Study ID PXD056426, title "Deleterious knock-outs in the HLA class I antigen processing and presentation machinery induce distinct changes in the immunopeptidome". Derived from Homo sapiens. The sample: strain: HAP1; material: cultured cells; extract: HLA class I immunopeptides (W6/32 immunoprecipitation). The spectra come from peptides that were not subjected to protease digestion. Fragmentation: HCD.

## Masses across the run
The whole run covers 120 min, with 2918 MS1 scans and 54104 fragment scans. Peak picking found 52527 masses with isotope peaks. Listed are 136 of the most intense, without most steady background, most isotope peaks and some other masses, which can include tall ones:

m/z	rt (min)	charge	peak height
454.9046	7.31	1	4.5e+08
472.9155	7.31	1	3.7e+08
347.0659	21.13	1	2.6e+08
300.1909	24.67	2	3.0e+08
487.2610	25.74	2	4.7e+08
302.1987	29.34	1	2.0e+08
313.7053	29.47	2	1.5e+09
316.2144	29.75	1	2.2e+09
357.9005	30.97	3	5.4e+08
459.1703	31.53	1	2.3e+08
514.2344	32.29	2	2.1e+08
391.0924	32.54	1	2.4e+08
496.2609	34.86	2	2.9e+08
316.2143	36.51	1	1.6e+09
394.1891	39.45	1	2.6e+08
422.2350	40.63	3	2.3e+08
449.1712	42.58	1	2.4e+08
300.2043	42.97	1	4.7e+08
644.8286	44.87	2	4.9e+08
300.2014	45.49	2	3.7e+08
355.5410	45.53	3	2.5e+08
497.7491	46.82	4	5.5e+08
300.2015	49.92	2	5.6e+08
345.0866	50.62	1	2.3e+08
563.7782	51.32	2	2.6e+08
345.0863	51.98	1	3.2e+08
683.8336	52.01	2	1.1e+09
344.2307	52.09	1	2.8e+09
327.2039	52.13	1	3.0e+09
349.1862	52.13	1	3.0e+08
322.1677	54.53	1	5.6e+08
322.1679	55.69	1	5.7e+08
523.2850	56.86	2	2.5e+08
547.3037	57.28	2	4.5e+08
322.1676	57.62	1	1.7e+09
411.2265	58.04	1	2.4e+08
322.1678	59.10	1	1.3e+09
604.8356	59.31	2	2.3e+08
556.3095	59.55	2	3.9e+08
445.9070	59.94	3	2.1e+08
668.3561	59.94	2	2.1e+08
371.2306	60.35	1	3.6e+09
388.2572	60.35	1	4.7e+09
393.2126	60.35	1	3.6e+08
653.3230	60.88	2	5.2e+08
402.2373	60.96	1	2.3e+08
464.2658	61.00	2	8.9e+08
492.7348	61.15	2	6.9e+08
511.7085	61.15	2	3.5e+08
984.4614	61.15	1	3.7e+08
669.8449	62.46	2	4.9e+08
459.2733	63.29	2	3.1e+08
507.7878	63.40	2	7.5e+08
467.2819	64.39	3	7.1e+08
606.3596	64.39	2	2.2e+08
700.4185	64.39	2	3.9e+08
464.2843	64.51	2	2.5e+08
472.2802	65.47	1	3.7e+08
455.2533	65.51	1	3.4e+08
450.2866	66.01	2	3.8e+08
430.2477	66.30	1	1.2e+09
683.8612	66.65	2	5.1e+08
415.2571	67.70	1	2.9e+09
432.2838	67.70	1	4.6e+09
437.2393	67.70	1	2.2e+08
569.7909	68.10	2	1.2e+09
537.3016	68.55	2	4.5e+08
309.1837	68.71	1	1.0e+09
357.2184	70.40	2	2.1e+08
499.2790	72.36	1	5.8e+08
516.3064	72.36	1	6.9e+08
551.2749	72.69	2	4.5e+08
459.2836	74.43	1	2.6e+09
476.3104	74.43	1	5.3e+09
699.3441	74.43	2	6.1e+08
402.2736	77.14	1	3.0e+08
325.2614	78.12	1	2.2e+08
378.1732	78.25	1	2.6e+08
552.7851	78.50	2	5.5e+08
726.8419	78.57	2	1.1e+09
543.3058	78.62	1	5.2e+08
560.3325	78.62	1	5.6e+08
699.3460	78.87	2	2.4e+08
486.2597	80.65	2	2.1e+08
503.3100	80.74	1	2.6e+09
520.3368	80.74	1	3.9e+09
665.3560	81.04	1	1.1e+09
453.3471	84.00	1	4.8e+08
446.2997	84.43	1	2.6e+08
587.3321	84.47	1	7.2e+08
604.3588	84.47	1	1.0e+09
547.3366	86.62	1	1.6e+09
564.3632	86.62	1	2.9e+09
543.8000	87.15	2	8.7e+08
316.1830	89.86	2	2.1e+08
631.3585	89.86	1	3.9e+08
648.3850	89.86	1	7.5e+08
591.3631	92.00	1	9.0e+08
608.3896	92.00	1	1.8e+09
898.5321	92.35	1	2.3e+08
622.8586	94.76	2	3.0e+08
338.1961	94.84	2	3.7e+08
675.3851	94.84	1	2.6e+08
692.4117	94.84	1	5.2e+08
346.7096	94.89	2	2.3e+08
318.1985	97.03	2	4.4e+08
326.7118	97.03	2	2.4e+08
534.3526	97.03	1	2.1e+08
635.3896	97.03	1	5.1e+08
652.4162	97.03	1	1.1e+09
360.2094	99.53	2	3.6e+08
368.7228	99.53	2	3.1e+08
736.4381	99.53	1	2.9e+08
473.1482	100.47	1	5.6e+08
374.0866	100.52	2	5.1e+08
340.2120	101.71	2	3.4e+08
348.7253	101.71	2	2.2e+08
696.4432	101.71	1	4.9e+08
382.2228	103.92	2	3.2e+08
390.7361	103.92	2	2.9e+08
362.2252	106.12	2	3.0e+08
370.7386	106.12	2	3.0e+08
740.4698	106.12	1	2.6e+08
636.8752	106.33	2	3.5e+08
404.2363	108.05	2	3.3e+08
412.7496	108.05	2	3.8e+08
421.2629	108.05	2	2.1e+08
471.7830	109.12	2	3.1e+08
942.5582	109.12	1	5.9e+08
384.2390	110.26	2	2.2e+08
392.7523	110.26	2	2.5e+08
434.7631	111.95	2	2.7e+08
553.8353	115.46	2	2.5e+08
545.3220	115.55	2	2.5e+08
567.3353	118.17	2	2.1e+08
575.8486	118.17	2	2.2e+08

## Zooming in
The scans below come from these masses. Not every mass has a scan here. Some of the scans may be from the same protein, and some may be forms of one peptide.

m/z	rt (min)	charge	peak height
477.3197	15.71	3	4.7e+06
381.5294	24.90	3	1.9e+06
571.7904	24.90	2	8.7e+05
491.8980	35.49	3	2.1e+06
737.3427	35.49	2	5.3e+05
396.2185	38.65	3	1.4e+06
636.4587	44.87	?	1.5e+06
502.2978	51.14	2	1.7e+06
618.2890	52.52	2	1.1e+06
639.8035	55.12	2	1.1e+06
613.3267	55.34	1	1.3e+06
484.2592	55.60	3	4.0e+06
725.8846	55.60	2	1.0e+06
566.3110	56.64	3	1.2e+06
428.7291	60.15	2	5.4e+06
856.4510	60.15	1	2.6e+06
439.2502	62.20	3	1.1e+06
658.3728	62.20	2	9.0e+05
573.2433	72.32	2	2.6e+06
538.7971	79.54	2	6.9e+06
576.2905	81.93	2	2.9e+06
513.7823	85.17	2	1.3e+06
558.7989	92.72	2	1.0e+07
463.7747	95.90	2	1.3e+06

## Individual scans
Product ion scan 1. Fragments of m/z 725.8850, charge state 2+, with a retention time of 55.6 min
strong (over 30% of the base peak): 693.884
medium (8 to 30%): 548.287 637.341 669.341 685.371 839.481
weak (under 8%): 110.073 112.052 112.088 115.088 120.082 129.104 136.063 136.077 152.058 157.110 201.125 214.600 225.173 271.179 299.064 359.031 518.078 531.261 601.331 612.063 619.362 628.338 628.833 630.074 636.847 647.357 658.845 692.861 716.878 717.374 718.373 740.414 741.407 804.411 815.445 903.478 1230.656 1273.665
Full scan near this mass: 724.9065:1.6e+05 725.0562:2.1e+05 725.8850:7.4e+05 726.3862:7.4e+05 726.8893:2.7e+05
Proposed peptide: RLYDVPANSM[+15.9949]RL (confidence 0.90)
Fragment matches: 112.09 [immonium R-NH3]; 136.08 [immonium Y]; 271.18 [y2-NH3]; 531.26 [b4-NH3]; 548.29 [b4]; 619.36 [a5]; 647.36 [b5]; 693.88 [precursor-CH4SO++]; 716.88 [precursor-H2O++]; 717.37 [precursor-NH3++]; 740.41 [y7-CH4SO]; 741.41 [y7-CH4SO isotope]; 804.41 [y7]; 815.45 [b7]; 839.48 [y8-CH4SO]; 903.48 [y8]; 1230.66 [y11-CH4SO]

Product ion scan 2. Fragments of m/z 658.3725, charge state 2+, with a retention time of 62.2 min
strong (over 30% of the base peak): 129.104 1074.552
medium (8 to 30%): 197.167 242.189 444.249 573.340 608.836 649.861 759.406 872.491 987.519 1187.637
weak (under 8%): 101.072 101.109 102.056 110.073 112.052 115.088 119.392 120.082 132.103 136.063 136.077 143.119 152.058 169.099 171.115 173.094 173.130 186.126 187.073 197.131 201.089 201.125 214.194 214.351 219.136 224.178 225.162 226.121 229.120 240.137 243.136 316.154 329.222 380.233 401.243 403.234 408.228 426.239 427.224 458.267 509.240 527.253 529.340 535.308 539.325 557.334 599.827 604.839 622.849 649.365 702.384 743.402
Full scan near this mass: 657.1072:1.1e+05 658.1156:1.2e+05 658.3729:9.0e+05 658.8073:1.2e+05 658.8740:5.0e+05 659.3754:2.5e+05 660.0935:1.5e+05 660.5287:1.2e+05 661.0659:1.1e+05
Proposed peptide: KLSDIGEGIREV (confidence 0.99)
Fragment matches: 101.11 [a1]; 102.06 [immonium E]; 143.12 [int. IG-CO]; 171.12 [int. IG]; 173.13 [int. LS-CO]; 187.07 [int. GE]; 201.13 [int. LS]; 214.19 [a2]; 224.18 [b2-H2O]; 225.16 [b2-NH3]; 229.12 [y2-H2O]; 242.19 [b2]; 316.15 [int. LSD]; 329.22 [b3]; 403.23 [y3]; 426.24 [b4-H2O]; 427.22 [b4-NH3]; 444.25 [b4]; 529.34 [a5]; 535.31 [b10++]; 539.33 [b5-H2O]; 557.33 [b5]; 573.34 [y5]; 599.83 [b11++]; 649.37 [precursor-H2O++]; 649.86 [precursor-NH3++]; 702.38 [y6]; 743.40 [b7]; 759.41 [y7]; 872.49 [y8]; 987.52 [y9]; 1074.55 [y10]; 1187.64 [y11]

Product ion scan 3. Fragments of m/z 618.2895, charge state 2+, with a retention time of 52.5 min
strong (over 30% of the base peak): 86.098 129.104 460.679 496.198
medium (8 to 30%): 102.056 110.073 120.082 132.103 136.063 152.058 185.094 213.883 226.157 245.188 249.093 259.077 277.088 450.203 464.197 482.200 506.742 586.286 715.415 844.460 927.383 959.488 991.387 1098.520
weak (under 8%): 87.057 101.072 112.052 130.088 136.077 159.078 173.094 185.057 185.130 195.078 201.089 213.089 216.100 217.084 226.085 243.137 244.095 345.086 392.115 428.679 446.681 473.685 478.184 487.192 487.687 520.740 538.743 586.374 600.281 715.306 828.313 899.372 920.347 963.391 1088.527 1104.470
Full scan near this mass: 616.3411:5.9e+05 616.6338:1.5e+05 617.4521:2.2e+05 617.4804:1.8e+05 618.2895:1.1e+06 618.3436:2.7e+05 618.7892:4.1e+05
Proposed peptide: M[+15.9949]EDEERNALL (confidence 0.99)
Fragment matches: 86.10 [immonium L/I]; 87.06 [immonium N]; 102.06 [immonium E]; 132.10 [y1]; 185.13 [int. AL]; 213.09 [b2-CH4SO]; 245.19 [y2]; 249.09 [a2]; 259.08 [b2-H2O]; 277.09 [b2]; 392.12 [b3]; 460.68 [b7++]; 487.19 [b8-H2O++]; 487.69 [b8-NH3++]; 496.20 [b8++]; 586.29 [precursor-CH4SO++]; 586.37 [y5]; 715.42 [y6]; 844.46 [y7]; 920.35 [b7]; 927.38 [b8-CH4SO]; 959.49 [y8]; 963.39 [a8]; 991.39 [b8]; 1088.53 [y9]; 1104.47 [b9]

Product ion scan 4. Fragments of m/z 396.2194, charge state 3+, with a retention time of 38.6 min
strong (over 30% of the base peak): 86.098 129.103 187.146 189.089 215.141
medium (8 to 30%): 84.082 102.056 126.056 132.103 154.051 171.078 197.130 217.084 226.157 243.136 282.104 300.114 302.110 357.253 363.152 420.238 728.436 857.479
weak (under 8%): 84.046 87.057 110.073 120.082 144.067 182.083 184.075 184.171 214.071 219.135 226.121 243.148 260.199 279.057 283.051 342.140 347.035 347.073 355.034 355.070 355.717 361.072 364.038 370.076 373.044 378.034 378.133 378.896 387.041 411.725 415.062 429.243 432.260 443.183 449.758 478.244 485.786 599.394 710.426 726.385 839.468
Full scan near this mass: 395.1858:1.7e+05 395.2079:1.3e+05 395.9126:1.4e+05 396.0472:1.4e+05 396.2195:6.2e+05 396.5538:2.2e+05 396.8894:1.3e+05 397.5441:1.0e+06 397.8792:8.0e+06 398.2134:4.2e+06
Proposed peptide: SEIEENKPKL (confidence 0.99)
Fragment matches: 84.05 [immonium E-H2O]; 84.08 [immonium K-NH3]; 86.10 [immonium L/I]; 87.06 [immonium N]; 102.06 [immonium E]; 132.10 [y1]; 189.09 [a2]; 217.08 [b2]; 260.20 [y2]; 355.72 [y6-H2O++]; 357.25 [y3]; 420.24 [y7-H2O++]; 429.24 [y7++]; 485.79 [y8++]; 599.39 [y5]; 710.43 [y6-H2O]; 728.44 [y6]; 839.47 [y7-H2O]; 857.48 [y7]

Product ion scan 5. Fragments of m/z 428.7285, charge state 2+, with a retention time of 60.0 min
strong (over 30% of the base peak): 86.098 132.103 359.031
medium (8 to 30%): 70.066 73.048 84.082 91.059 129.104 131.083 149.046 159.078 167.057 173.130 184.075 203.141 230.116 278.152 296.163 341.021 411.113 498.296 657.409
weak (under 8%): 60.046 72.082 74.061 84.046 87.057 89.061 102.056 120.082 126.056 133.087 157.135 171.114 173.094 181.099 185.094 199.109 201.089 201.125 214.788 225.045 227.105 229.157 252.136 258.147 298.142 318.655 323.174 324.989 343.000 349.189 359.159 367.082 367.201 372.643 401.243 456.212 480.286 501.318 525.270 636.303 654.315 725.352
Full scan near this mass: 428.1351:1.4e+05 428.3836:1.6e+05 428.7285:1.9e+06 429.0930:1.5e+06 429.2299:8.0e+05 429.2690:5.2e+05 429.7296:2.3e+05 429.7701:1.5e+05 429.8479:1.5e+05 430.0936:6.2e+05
Proposed peptide: SAAEPPTAL (confidence 0.99)
Fragment matches: 60.05 [a1]; 70.07 [immonium P]; 74.06 [immonium T]; 84.05 [immonium E-H2O]; 86.10 [immonium L/I]; 102.06 [immonium E]; 131.08 [a2]; 132.10 [y1]; 159.08 [b2]; 203.14 [y2]; 230.12 [b3]; 278.15 [int. PPT-H2O]; 296.16 [int. PPT]; 298.14 [int. AEP]; 359.16 [b4]; 367.20 [int. PPTA]; 401.24 [y4]; 456.21 [b5]; 480.29 [y5-H2O]; 498.30 [y5]; 636.30 [b7-H2O]; 654.32 [b7]; 725.35 [b8]

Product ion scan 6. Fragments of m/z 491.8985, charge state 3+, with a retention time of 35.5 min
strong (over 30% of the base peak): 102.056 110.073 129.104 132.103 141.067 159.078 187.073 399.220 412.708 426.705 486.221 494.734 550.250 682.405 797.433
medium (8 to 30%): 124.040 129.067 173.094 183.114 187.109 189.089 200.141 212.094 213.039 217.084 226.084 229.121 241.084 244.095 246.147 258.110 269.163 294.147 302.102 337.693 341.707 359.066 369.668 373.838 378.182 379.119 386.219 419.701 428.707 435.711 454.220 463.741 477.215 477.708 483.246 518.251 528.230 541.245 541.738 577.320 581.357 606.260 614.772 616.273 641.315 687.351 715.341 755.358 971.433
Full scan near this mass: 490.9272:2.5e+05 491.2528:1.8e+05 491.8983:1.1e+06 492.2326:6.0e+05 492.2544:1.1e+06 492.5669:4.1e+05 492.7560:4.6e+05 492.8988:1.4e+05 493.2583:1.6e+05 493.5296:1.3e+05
Proposed peptide: KM[+15.9949]HDLNTDQENL (confidence 0.99)
Fragment matches: 102.06 [immonium E]; 110.07 [immonium H]; 132.10 [y1]; 229.12 [y2-NH3]; 246.15 [y2]; 369.67 [b6-NH3++]; 378.18 [b6++]; 419.70 [b7-H2O++]; 428.71 [b7++]; 477.22 [b8-H2O++]; 477.71 [b8-NH3++]; 486.22 [b8++]; 528.23 [b4]; 541.25 [b9-H2O++]; 541.74 [b9-NH3++]; 550.25 [b9++]; 577.32 [b5-CH4SO]; 606.26 [b10-NH3++]; 614.77 [b10++]; 641.32 [b5]; 755.36 [b6]; 971.43 [b8]
Apparently also in the isolation window: GEDTGRVHL, 2+, precursor 492.25. Ions: 187.07 [b2]; 269.16 [y2]; 302.10 [b3]; 581.36 [y5]; 616.27 [b6]; 682.41 [y6]; 715.34 [b7]; 797.43 [y7]

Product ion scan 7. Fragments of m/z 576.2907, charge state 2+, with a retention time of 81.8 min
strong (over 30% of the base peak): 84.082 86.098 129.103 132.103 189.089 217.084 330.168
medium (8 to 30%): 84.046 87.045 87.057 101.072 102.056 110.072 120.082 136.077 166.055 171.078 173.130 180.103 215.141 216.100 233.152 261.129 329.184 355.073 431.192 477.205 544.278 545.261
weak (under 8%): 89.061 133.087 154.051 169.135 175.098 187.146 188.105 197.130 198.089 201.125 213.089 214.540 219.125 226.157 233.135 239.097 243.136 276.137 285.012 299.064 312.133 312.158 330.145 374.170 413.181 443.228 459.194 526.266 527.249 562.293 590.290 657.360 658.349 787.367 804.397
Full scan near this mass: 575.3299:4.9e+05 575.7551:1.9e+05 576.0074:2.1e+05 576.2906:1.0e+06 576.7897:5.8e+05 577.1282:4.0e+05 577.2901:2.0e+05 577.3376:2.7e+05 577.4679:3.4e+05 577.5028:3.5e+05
Proposed peptide: SELM[+15.9949]LGGTNTL (confidence 0.99)
Fragment matches: 84.05 [immonium E-H2O]; 86.10 [immonium L/I]; 87.06 [immonium N]; 102.06 [immonium E]; 132.10 [y1]; 188.11 [int. TN-CO]; 189.09 [a2]; 198.09 [int. TN-H2O]; 215.14 [y2-H2O]; 216.10 [int. TN]; 217.08 [b2]; 233.14 [int. LM[+15.9949]-CO]; 233.15 [y2]; 243.14 [int. EL]; 261.13 [int. LM[+15.9949]]; 312.16 [b3-H2O]; 329.18 [y3-H2O]; 330.15 [int. GGTN]; 330.17 [b3]; 374.17 [int. GTNT]; 459.19 [b4-H2O]; 477.21 [b4]; 544.28 [y6-H2O]; 545.26 [y6-NH3]; 562.29 [y6]; 590.29 [b5]; 657.36 [y7-H2O]; 658.35 [y7-NH3]; 787.37 [b8-H2O]; 804.40 [y8-H2O]

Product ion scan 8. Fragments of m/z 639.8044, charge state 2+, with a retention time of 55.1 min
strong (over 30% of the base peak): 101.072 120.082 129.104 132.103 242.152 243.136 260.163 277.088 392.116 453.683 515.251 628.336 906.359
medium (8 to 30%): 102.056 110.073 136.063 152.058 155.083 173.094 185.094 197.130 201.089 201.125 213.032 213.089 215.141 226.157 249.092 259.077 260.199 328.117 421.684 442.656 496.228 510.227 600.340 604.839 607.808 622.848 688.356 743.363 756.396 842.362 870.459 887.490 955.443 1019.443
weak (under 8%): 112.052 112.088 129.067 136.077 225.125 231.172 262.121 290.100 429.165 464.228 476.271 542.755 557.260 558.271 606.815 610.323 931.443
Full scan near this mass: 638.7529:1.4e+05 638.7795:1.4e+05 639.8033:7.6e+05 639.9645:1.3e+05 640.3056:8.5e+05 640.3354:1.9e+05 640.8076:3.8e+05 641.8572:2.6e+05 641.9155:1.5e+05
Proposed peptide: M[+15.9949]EDPKSSDIQL (confidence 0.99)
Fragment matches: 101.07 [immonium Q]; 102.06 [immonium E]; 132.10 [y1]; 213.09 [b2-CH4SO]; 242.15 [y2-H2O]; 243.14 [y2-NH3]; 249.09 [a2]; 259.08 [b2-H2O]; 260.16 [y2]; 277.09 [b2]; 290.10 [int. SSD]; 328.12 [b3-CH4SO]; 392.12 [b3]; 453.68 [b8++]; 510.23 [b9++]; 515.25 [int. PKSSD]; 607.81 [precursor-CH4SO++]; 628.34 [int. PKSSDI]; 842.36 [b8-CH4SO]; 870.46 [y8-NH3]; 887.49 [y8]; 906.36 [b8]; 955.44 [b9-CH4SO]; 1019.44 [b9]

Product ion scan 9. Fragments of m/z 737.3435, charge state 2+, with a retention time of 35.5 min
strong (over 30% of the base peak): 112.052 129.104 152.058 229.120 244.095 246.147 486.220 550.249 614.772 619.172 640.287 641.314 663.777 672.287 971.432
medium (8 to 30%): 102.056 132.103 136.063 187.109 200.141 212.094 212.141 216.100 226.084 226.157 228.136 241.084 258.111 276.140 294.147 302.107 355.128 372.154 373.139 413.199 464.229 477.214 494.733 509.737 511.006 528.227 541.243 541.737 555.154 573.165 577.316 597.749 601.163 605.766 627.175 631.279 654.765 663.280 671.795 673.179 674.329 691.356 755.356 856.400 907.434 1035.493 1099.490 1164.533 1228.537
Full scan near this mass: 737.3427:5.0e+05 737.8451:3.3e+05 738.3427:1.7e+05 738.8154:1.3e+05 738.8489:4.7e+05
Same neutral mass as scan 6, at another charge and at about the same time. The peaks in common include that scan's b5, b6, b8, b8++, b9++, b10++, y1 and y2.
Proposed peptide: KM[+15.9949]HDLNTDQENL (confidence 0.99)
Fragment matches: 102.06 [immonium E]; 132.10 [y1]; 212.14 [b2-CH4SO]; 228.14 [y2-H2O]; 229.12 [y2-NH3]; 246.15 [y2]; 276.14 [b2]; 355.13 [int. DQE-H2O]; 372.15 [int. QEN]; 373.14 [int. DQE]; 413.20 [b3]; 464.23 [b4-CH4SO]; 477.21 [b8-H2O++]; 486.22 [b8++]; 528.23 [b4]; 541.24 [b9-H2O++]; 541.74 [b9-NH3++]; 550.25 [b9++]; 577.32 [b5-CH4SO]; 605.77 [b10-H2O++]; 614.77 [b10++]; 641.31 [b5]; 663.28 [b11-NH3++]; 663.78 [b11-NH3++ isotope]; 671.80 [b11++]; 691.36 [b6-CH4SO]; 755.36 [b6]; 856.40 [b7]; 907.43 [b8-CH4SO]; 971.43 [b8]; 1035.49 [b9-CH4SO]; 1099.49 [b9]; 1164.53 [b10-CH4SO]; 1228.54 [b10]

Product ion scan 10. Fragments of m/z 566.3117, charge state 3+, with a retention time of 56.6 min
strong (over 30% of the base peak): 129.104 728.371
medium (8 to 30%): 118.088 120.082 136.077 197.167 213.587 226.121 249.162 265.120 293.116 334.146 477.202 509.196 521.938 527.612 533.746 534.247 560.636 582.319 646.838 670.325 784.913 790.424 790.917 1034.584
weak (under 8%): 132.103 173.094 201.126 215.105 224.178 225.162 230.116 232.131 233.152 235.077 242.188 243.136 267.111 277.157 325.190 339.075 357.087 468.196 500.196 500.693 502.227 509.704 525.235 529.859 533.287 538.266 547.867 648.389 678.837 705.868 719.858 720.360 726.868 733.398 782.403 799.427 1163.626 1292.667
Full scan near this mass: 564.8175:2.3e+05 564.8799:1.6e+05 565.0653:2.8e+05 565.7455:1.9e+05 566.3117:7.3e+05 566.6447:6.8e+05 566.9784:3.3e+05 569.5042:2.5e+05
Proposed peptide: KLYEEGSNKRLFNV (confidence 0.99)
Fragment matches: 118.09 [y1]; 120.08 [immonium F]; 136.08 [immonium Y]; 215.11 [y2-NH3]; 224.18 [b2-H2O]; 225.16 [b2-NH3]; 232.13 [y2]; 242.19 [b2]; 560.64 [precursor-NH3+++]; 582.32 [y10++]; 646.84 [y11++]; 648.39 [y5]; 719.86 [y12-NH3++]; 720.36 [b6]; 728.37 [y12++]; 733.40 [b12++]; 784.91 [y13++]; 790.42 [b13++]; 790.92 [b13++ isotope]; 1034.58 [y9]; 1163.63 [y10]; 1292.67 [y11]

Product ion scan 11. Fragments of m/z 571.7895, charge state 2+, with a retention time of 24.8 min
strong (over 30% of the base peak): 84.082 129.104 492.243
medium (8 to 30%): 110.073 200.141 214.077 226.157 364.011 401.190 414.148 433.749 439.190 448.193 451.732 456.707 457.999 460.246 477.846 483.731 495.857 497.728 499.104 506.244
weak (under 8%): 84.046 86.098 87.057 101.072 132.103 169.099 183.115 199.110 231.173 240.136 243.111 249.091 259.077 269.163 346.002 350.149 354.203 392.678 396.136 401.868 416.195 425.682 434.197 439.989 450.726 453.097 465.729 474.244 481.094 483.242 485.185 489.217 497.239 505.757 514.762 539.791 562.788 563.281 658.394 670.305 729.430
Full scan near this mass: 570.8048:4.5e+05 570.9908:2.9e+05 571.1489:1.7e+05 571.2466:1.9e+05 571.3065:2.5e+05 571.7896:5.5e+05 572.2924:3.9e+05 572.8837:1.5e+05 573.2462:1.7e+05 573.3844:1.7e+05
Proposed peptide: M[+15.9949]EHAGKNQVL (confidence 0.99)
Fragment matches: 84.05 [immonium E-H2O]; 84.08 [immonium K-NH3]; 86.10 [immonium L/I]; 87.06 [immonium N]; 101.07 [immonium Q]; 110.07 [immonium H]; 132.10 [y1]; 231.17 [y2]; 249.09 [a2]; 259.08 [b2-H2O]; 350.15 [b3-CH4SO]; 392.68 [b7++]; 396.14 [b3-H2O]; 414.15 [b3]; 433.75 [y8++]; 448.19 [b8-NH3++]; 456.71 [b8++]; 485.19 [b4]; 497.24 [b9-H2O++]; 497.73 [b9-NH3++]; 506.24 [b9++]; 539.79 [precursor-CH4SO++]; 562.79 [precursor-H2O++]; 563.28 [precursor-NH3++]; 658.39 [y6]; 670.31 [b6]; 729.43 [y7]

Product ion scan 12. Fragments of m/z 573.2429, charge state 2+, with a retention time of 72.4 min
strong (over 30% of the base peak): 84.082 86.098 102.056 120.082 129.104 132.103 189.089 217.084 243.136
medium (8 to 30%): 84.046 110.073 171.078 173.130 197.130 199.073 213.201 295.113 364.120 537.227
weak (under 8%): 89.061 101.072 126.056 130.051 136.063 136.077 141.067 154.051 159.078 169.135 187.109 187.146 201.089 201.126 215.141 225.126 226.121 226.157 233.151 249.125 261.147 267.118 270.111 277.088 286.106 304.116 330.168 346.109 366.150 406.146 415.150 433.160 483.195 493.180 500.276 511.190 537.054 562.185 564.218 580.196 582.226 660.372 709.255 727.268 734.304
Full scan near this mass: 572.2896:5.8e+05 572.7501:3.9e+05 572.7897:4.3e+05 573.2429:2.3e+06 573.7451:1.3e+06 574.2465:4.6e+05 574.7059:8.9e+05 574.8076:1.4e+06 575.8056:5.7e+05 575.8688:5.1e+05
Proposed peptide: SESEM[+15.9949]FASEL (confidence 0.99)
Fragment matches: 84.05 [immonium E-H2O]; 86.10 [immonium L/I]; 102.06 [immonium E]; 120.08 [immonium F]; 132.10 [y1]; 141.07 [int. AS-H2O]; 159.08 [int. AS]; 189.09 [a2]; 199.07 [b2-H2O]; 217.08 [b2]; 243.14 [y2-H2O]; 261.15 [y2]; 267.12 [int. M[+15.9949]F-CO]; 277.09 [int. EM[+15.9949]]; 286.11 [b3-H2O]; 295.11 [int. M[+15.9949]F]; 304.12 [b3]; 330.17 [y3-H2O]; 346.11 [int. SEM[+15.9949]-H2O]; 364.12 [int. SEM[+15.9949]]; 366.15 [int. M[+15.9949]FA]; 415.15 [b4-H2O]; 433.16 [b4]; 511.19 [int. SEM[+15.9949]F]; 562.19 [b5-H2O]; 580.20 [b5]; 709.26 [b6-H2O]; 727.27 [b6]; 734.30 [b7-CH4SO]

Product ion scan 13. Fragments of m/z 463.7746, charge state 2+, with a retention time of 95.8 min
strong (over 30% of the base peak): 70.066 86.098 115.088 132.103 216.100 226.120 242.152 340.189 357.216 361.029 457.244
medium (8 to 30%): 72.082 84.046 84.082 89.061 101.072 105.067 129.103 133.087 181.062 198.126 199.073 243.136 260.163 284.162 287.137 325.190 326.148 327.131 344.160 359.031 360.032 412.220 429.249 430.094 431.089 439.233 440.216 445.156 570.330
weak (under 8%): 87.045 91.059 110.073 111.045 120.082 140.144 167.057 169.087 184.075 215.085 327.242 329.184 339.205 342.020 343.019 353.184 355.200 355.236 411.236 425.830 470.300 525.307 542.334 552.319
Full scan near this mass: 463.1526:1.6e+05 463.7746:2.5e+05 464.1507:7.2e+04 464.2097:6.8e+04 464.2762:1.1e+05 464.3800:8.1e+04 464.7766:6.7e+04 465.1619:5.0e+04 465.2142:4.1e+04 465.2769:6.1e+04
Proposed peptide: SQAGIIPQL (confidence 0.99)
Fragment matches: 70.07 [immonium P]; 84.05 [immonium Q-NH3]; 86.10 [immonium L/I]; 101.07 [immonium Q]; 132.10 [y1]; 198.13 [int. PQ-CO]; 199.07 [b2-NH3]; 216.10 [b2]; 226.12 [int. PQ]; 242.15 [y2-H2O]; 243.14 [y2-NH3]; 260.16 [y2]; 287.14 [b3]; 326.15 [b4-H2O]; 327.13 [b4-NH3]; 339.21 [y3-H2O]; 340.19 [y3-NH3]; 344.16 [b4]; 355.24 [int. AGII]; 357.22 [y3]; 429.25 [a5]; 439.23 [b5-H2O]; 440.22 [b5-NH3]; 457.24 [b5]; 470.30 [y4]; 542.33 [a6]; 552.32 [b6-H2O]; 570.33 [b6]

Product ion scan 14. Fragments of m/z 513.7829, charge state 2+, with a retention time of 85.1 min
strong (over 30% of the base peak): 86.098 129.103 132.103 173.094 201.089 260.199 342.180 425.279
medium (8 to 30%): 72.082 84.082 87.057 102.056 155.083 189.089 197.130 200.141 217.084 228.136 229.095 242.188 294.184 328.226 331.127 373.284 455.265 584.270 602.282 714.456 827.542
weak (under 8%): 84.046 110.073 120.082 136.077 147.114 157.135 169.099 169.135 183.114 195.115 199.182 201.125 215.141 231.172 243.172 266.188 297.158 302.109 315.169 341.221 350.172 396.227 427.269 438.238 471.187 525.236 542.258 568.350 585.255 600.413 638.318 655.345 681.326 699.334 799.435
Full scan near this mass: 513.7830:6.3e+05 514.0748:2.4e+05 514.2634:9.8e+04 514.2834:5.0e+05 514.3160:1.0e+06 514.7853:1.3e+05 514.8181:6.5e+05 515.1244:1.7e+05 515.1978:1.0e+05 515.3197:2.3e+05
Proposed peptide: SENISAPPVL (confidence 0.99)
Fragment matches: 72.08 [immonium V]; 84.05 [immonium E-H2O]; 86.10 [immonium L/I]; 87.06 [immonium N]; 102.06 [immonium E]; 132.10 [y1]; 189.09 [a2]; 217.08 [b2]; 231.17 [y2]; 294.18 [int. PPV]; 297.16 [int. NIS-H2O]; 315.17 [int. NIS]; 328.23 [y3]; 331.13 [b3]; 425.28 [y4]; 584.27 [b6-H2O]; 585.26 [b6-NH3]; 602.28 [b6]; 681.33 [b7-H2O]; 699.33 [b7]
Apparently also in the isolation window: AEINNIIKI, 2+, precursor 514.32. Ions: 201.09 [b2]; 260.20 [y2]; 373.28 [y3]; 542.26 [b5]; 600.41 [y5]; 655.35 [b6]; 714.46 [y6]; 827.54 [y7]

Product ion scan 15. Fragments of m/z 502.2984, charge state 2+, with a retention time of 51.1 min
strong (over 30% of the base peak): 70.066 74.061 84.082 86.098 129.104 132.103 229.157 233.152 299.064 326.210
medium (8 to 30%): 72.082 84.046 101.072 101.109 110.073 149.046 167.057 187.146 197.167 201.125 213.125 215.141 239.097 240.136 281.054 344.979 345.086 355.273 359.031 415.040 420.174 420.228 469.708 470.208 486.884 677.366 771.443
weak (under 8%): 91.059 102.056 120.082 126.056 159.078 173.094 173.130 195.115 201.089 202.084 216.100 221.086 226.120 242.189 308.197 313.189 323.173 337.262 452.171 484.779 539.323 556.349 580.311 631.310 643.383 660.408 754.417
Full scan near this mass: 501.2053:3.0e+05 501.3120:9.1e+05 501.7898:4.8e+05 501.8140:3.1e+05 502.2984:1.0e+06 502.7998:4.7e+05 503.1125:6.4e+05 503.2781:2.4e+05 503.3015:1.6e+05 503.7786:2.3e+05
Proposed peptide: KLLSNSQTL (confidence 0.99)
Fragment matches: 74.06 [immonium T]; 84.05 [immonium Q-NH3]; 84.08 [immonium K-NH3]; 86.10 [immonium L/I]; 101.07 [immonium Q]; 101.11 [a1]; 132.10 [y1]; 215.14 [y2-H2O]; 233.15 [y2]; 242.19 [b2]; 313.19 [b6-H2O++]; 337.26 [b3-H2O]; 355.27 [b3]; 539.32 [b5-NH3]; 556.35 [b5]; 631.31 [y6-H2O]; 643.38 [b6]; 754.42 [b7-NH3]; 771.44 [b7]

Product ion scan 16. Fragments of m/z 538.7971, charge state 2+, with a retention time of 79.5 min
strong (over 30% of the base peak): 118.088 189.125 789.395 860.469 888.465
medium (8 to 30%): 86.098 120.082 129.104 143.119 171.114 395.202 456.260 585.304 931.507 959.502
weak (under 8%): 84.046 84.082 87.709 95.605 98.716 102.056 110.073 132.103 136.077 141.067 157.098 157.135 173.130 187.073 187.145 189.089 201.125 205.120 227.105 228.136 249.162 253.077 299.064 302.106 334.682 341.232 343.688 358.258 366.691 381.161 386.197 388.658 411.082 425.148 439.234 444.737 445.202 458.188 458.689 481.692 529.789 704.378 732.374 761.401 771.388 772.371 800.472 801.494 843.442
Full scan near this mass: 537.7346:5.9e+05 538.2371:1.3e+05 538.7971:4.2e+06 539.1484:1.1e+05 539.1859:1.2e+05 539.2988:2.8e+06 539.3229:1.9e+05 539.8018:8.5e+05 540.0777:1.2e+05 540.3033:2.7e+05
Proposed peptide: RLADEFGVAV (confidence 0.99)
Fragment matches: 84.05 [immonium E-H2O]; 86.10 [immonium L/I]; 102.06 [immonium E]; 118.09 [y1]; 120.08 [immonium F]; 129.10 [int. GV-CO]; 157.10 [int. GV]; 171.11 [y2-H2O]; 187.07 [int. AD]; 189.13 [y2]; 228.14 [int. GVA]; 341.23 [b3]; 366.69 [b6++]; 386.20 [b7-H2O++]; 395.20 [b7++]; 439.23 [b4-NH3]; 444.74 [b8++]; 456.26 [b4]; 529.79 [precursor-H2O++]; 585.30 [b5]; 704.38 [a6]; 732.37 [b6]; 761.40 [a7]; 771.39 [b7-H2O]; 772.37 [b7-NH3]; 789.40 [b7]; 860.47 [a8]; 888.47 [b8]; 931.51 [a9]; 959.50 [b9]

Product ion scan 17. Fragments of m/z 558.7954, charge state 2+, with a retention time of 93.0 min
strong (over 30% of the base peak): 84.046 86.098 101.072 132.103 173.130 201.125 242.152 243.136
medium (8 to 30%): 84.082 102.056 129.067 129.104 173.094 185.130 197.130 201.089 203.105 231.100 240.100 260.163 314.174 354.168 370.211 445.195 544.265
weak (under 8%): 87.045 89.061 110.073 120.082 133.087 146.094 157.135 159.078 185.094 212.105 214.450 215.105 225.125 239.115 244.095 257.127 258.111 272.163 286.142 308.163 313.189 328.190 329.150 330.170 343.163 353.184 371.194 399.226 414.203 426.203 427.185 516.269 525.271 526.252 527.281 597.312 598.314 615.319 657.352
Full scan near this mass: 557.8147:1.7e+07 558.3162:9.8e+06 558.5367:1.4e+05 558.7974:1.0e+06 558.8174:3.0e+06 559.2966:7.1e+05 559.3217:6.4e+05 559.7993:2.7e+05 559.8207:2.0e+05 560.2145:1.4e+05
Proposed peptide: TEVDVIAEQL (confidence 0.90)
Fragment matches: 84.05 [immonium E-H2O]; 86.10 [immonium L/I]; 101.07 [immonium Q]; 102.06 [immonium E]; 132.10 [y1]; 203.11 [a2]; 231.10 [b2]; 242.15 [y2-H2O]; 243.14 [y2-NH3]; 260.16 [y2]; 314.17 [int. VDV]; 328.19 [int. DVI]; 329.15 [int. AEQ]; 330.17 [b3]; 371.19 [y3-H2O]; 399.23 [int. DVIA]; 427.19 [b4-H2O]; 445.20 [b4]; 516.27 [a5]; 526.25 [b5-H2O]; 544.27 [b5]; 657.35 [b6]

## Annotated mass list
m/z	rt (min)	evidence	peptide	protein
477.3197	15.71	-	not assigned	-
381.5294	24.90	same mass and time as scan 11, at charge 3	M[+15.9949]EHAGKNQVL	SNRNP200
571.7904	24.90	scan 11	M[+15.9949]EHAGKNQVL	SNRNP200
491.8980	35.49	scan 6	KM[+15.9949]HDLNTDQENL	BUB3
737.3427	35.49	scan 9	KM[+15.9949]HDLNTDQENL	BUB3
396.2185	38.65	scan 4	SEIEENKPKL	PPIP5K2
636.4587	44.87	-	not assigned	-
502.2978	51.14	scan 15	KLLSNSQTL	TIPIN
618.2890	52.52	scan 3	M[+15.9949]EDEERNALL	SNRNP200
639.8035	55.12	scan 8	M[+15.9949]EDPKSSDIQL	PPIP5K2
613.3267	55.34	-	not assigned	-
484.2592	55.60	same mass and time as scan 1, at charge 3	RLYDVPANSM[+15.9949]RL	BUB3
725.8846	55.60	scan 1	RLYDVPANSM[+15.9949]RL	BUB3
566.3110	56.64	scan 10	KLYEEGSNKRLFNV	PSMA3
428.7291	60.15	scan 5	SAAEPPTAL	FANCC
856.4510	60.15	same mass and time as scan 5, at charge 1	SAAEPPTAL	FANCC
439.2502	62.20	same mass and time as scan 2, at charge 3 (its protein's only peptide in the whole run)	KLSDIGEGIREV	DBT (rests on one peptide)
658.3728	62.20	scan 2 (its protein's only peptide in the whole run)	KLSDIGEGIREV	DBT (rests on one peptide)
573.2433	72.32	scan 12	SESEM[+15.9949]FASEL	TIPIN
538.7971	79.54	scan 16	RLADEFGVAV	RAD51
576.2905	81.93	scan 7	SELM[+15.9949]LGGTNTL	ISYNA1
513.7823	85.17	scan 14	SENISAPPVL	DMXL2
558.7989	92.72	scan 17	TEVDVIAEQL	DMXL2
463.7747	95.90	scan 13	SQAGIIPQL	KIF1B

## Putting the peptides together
- Scans 1, 6 and 9: 2 peptides of Mitotic checkpoint protein BUB3 (BUB3, O43684). These scans cover residues 40-51 and 80-91 of its 328 residues.
- Scans 3 and 11: 2 peptides of U5 small nuclear ribonucleoprotein 200 kDa helicase (SNRNP200, O75643). These scans cover residues 713-722 and 1988-1997 of its 2136 residues.
- Scans 4 and 8: 2 peptides of Inositol hexakisphosphate and diphosphoinositol-pentakisphosphate kinase 2 (PPIP5K2, O43314). These scans cover residues 450-459 and 681-691 of its 1243 residues.
- Scans 12 and 15: 2 peptides of TIMELESS-interacting protein (TIPIN, Q9BVW5). These scans cover residues 182-191 and 217-225 of its 301 residues.
- Scans 14 and 17: 2 peptides of DmX-like protein 2 (DMXL2, Q8TDJ6). These scans cover residues 2033-2042 and 2399-2408 of its 3036 residues.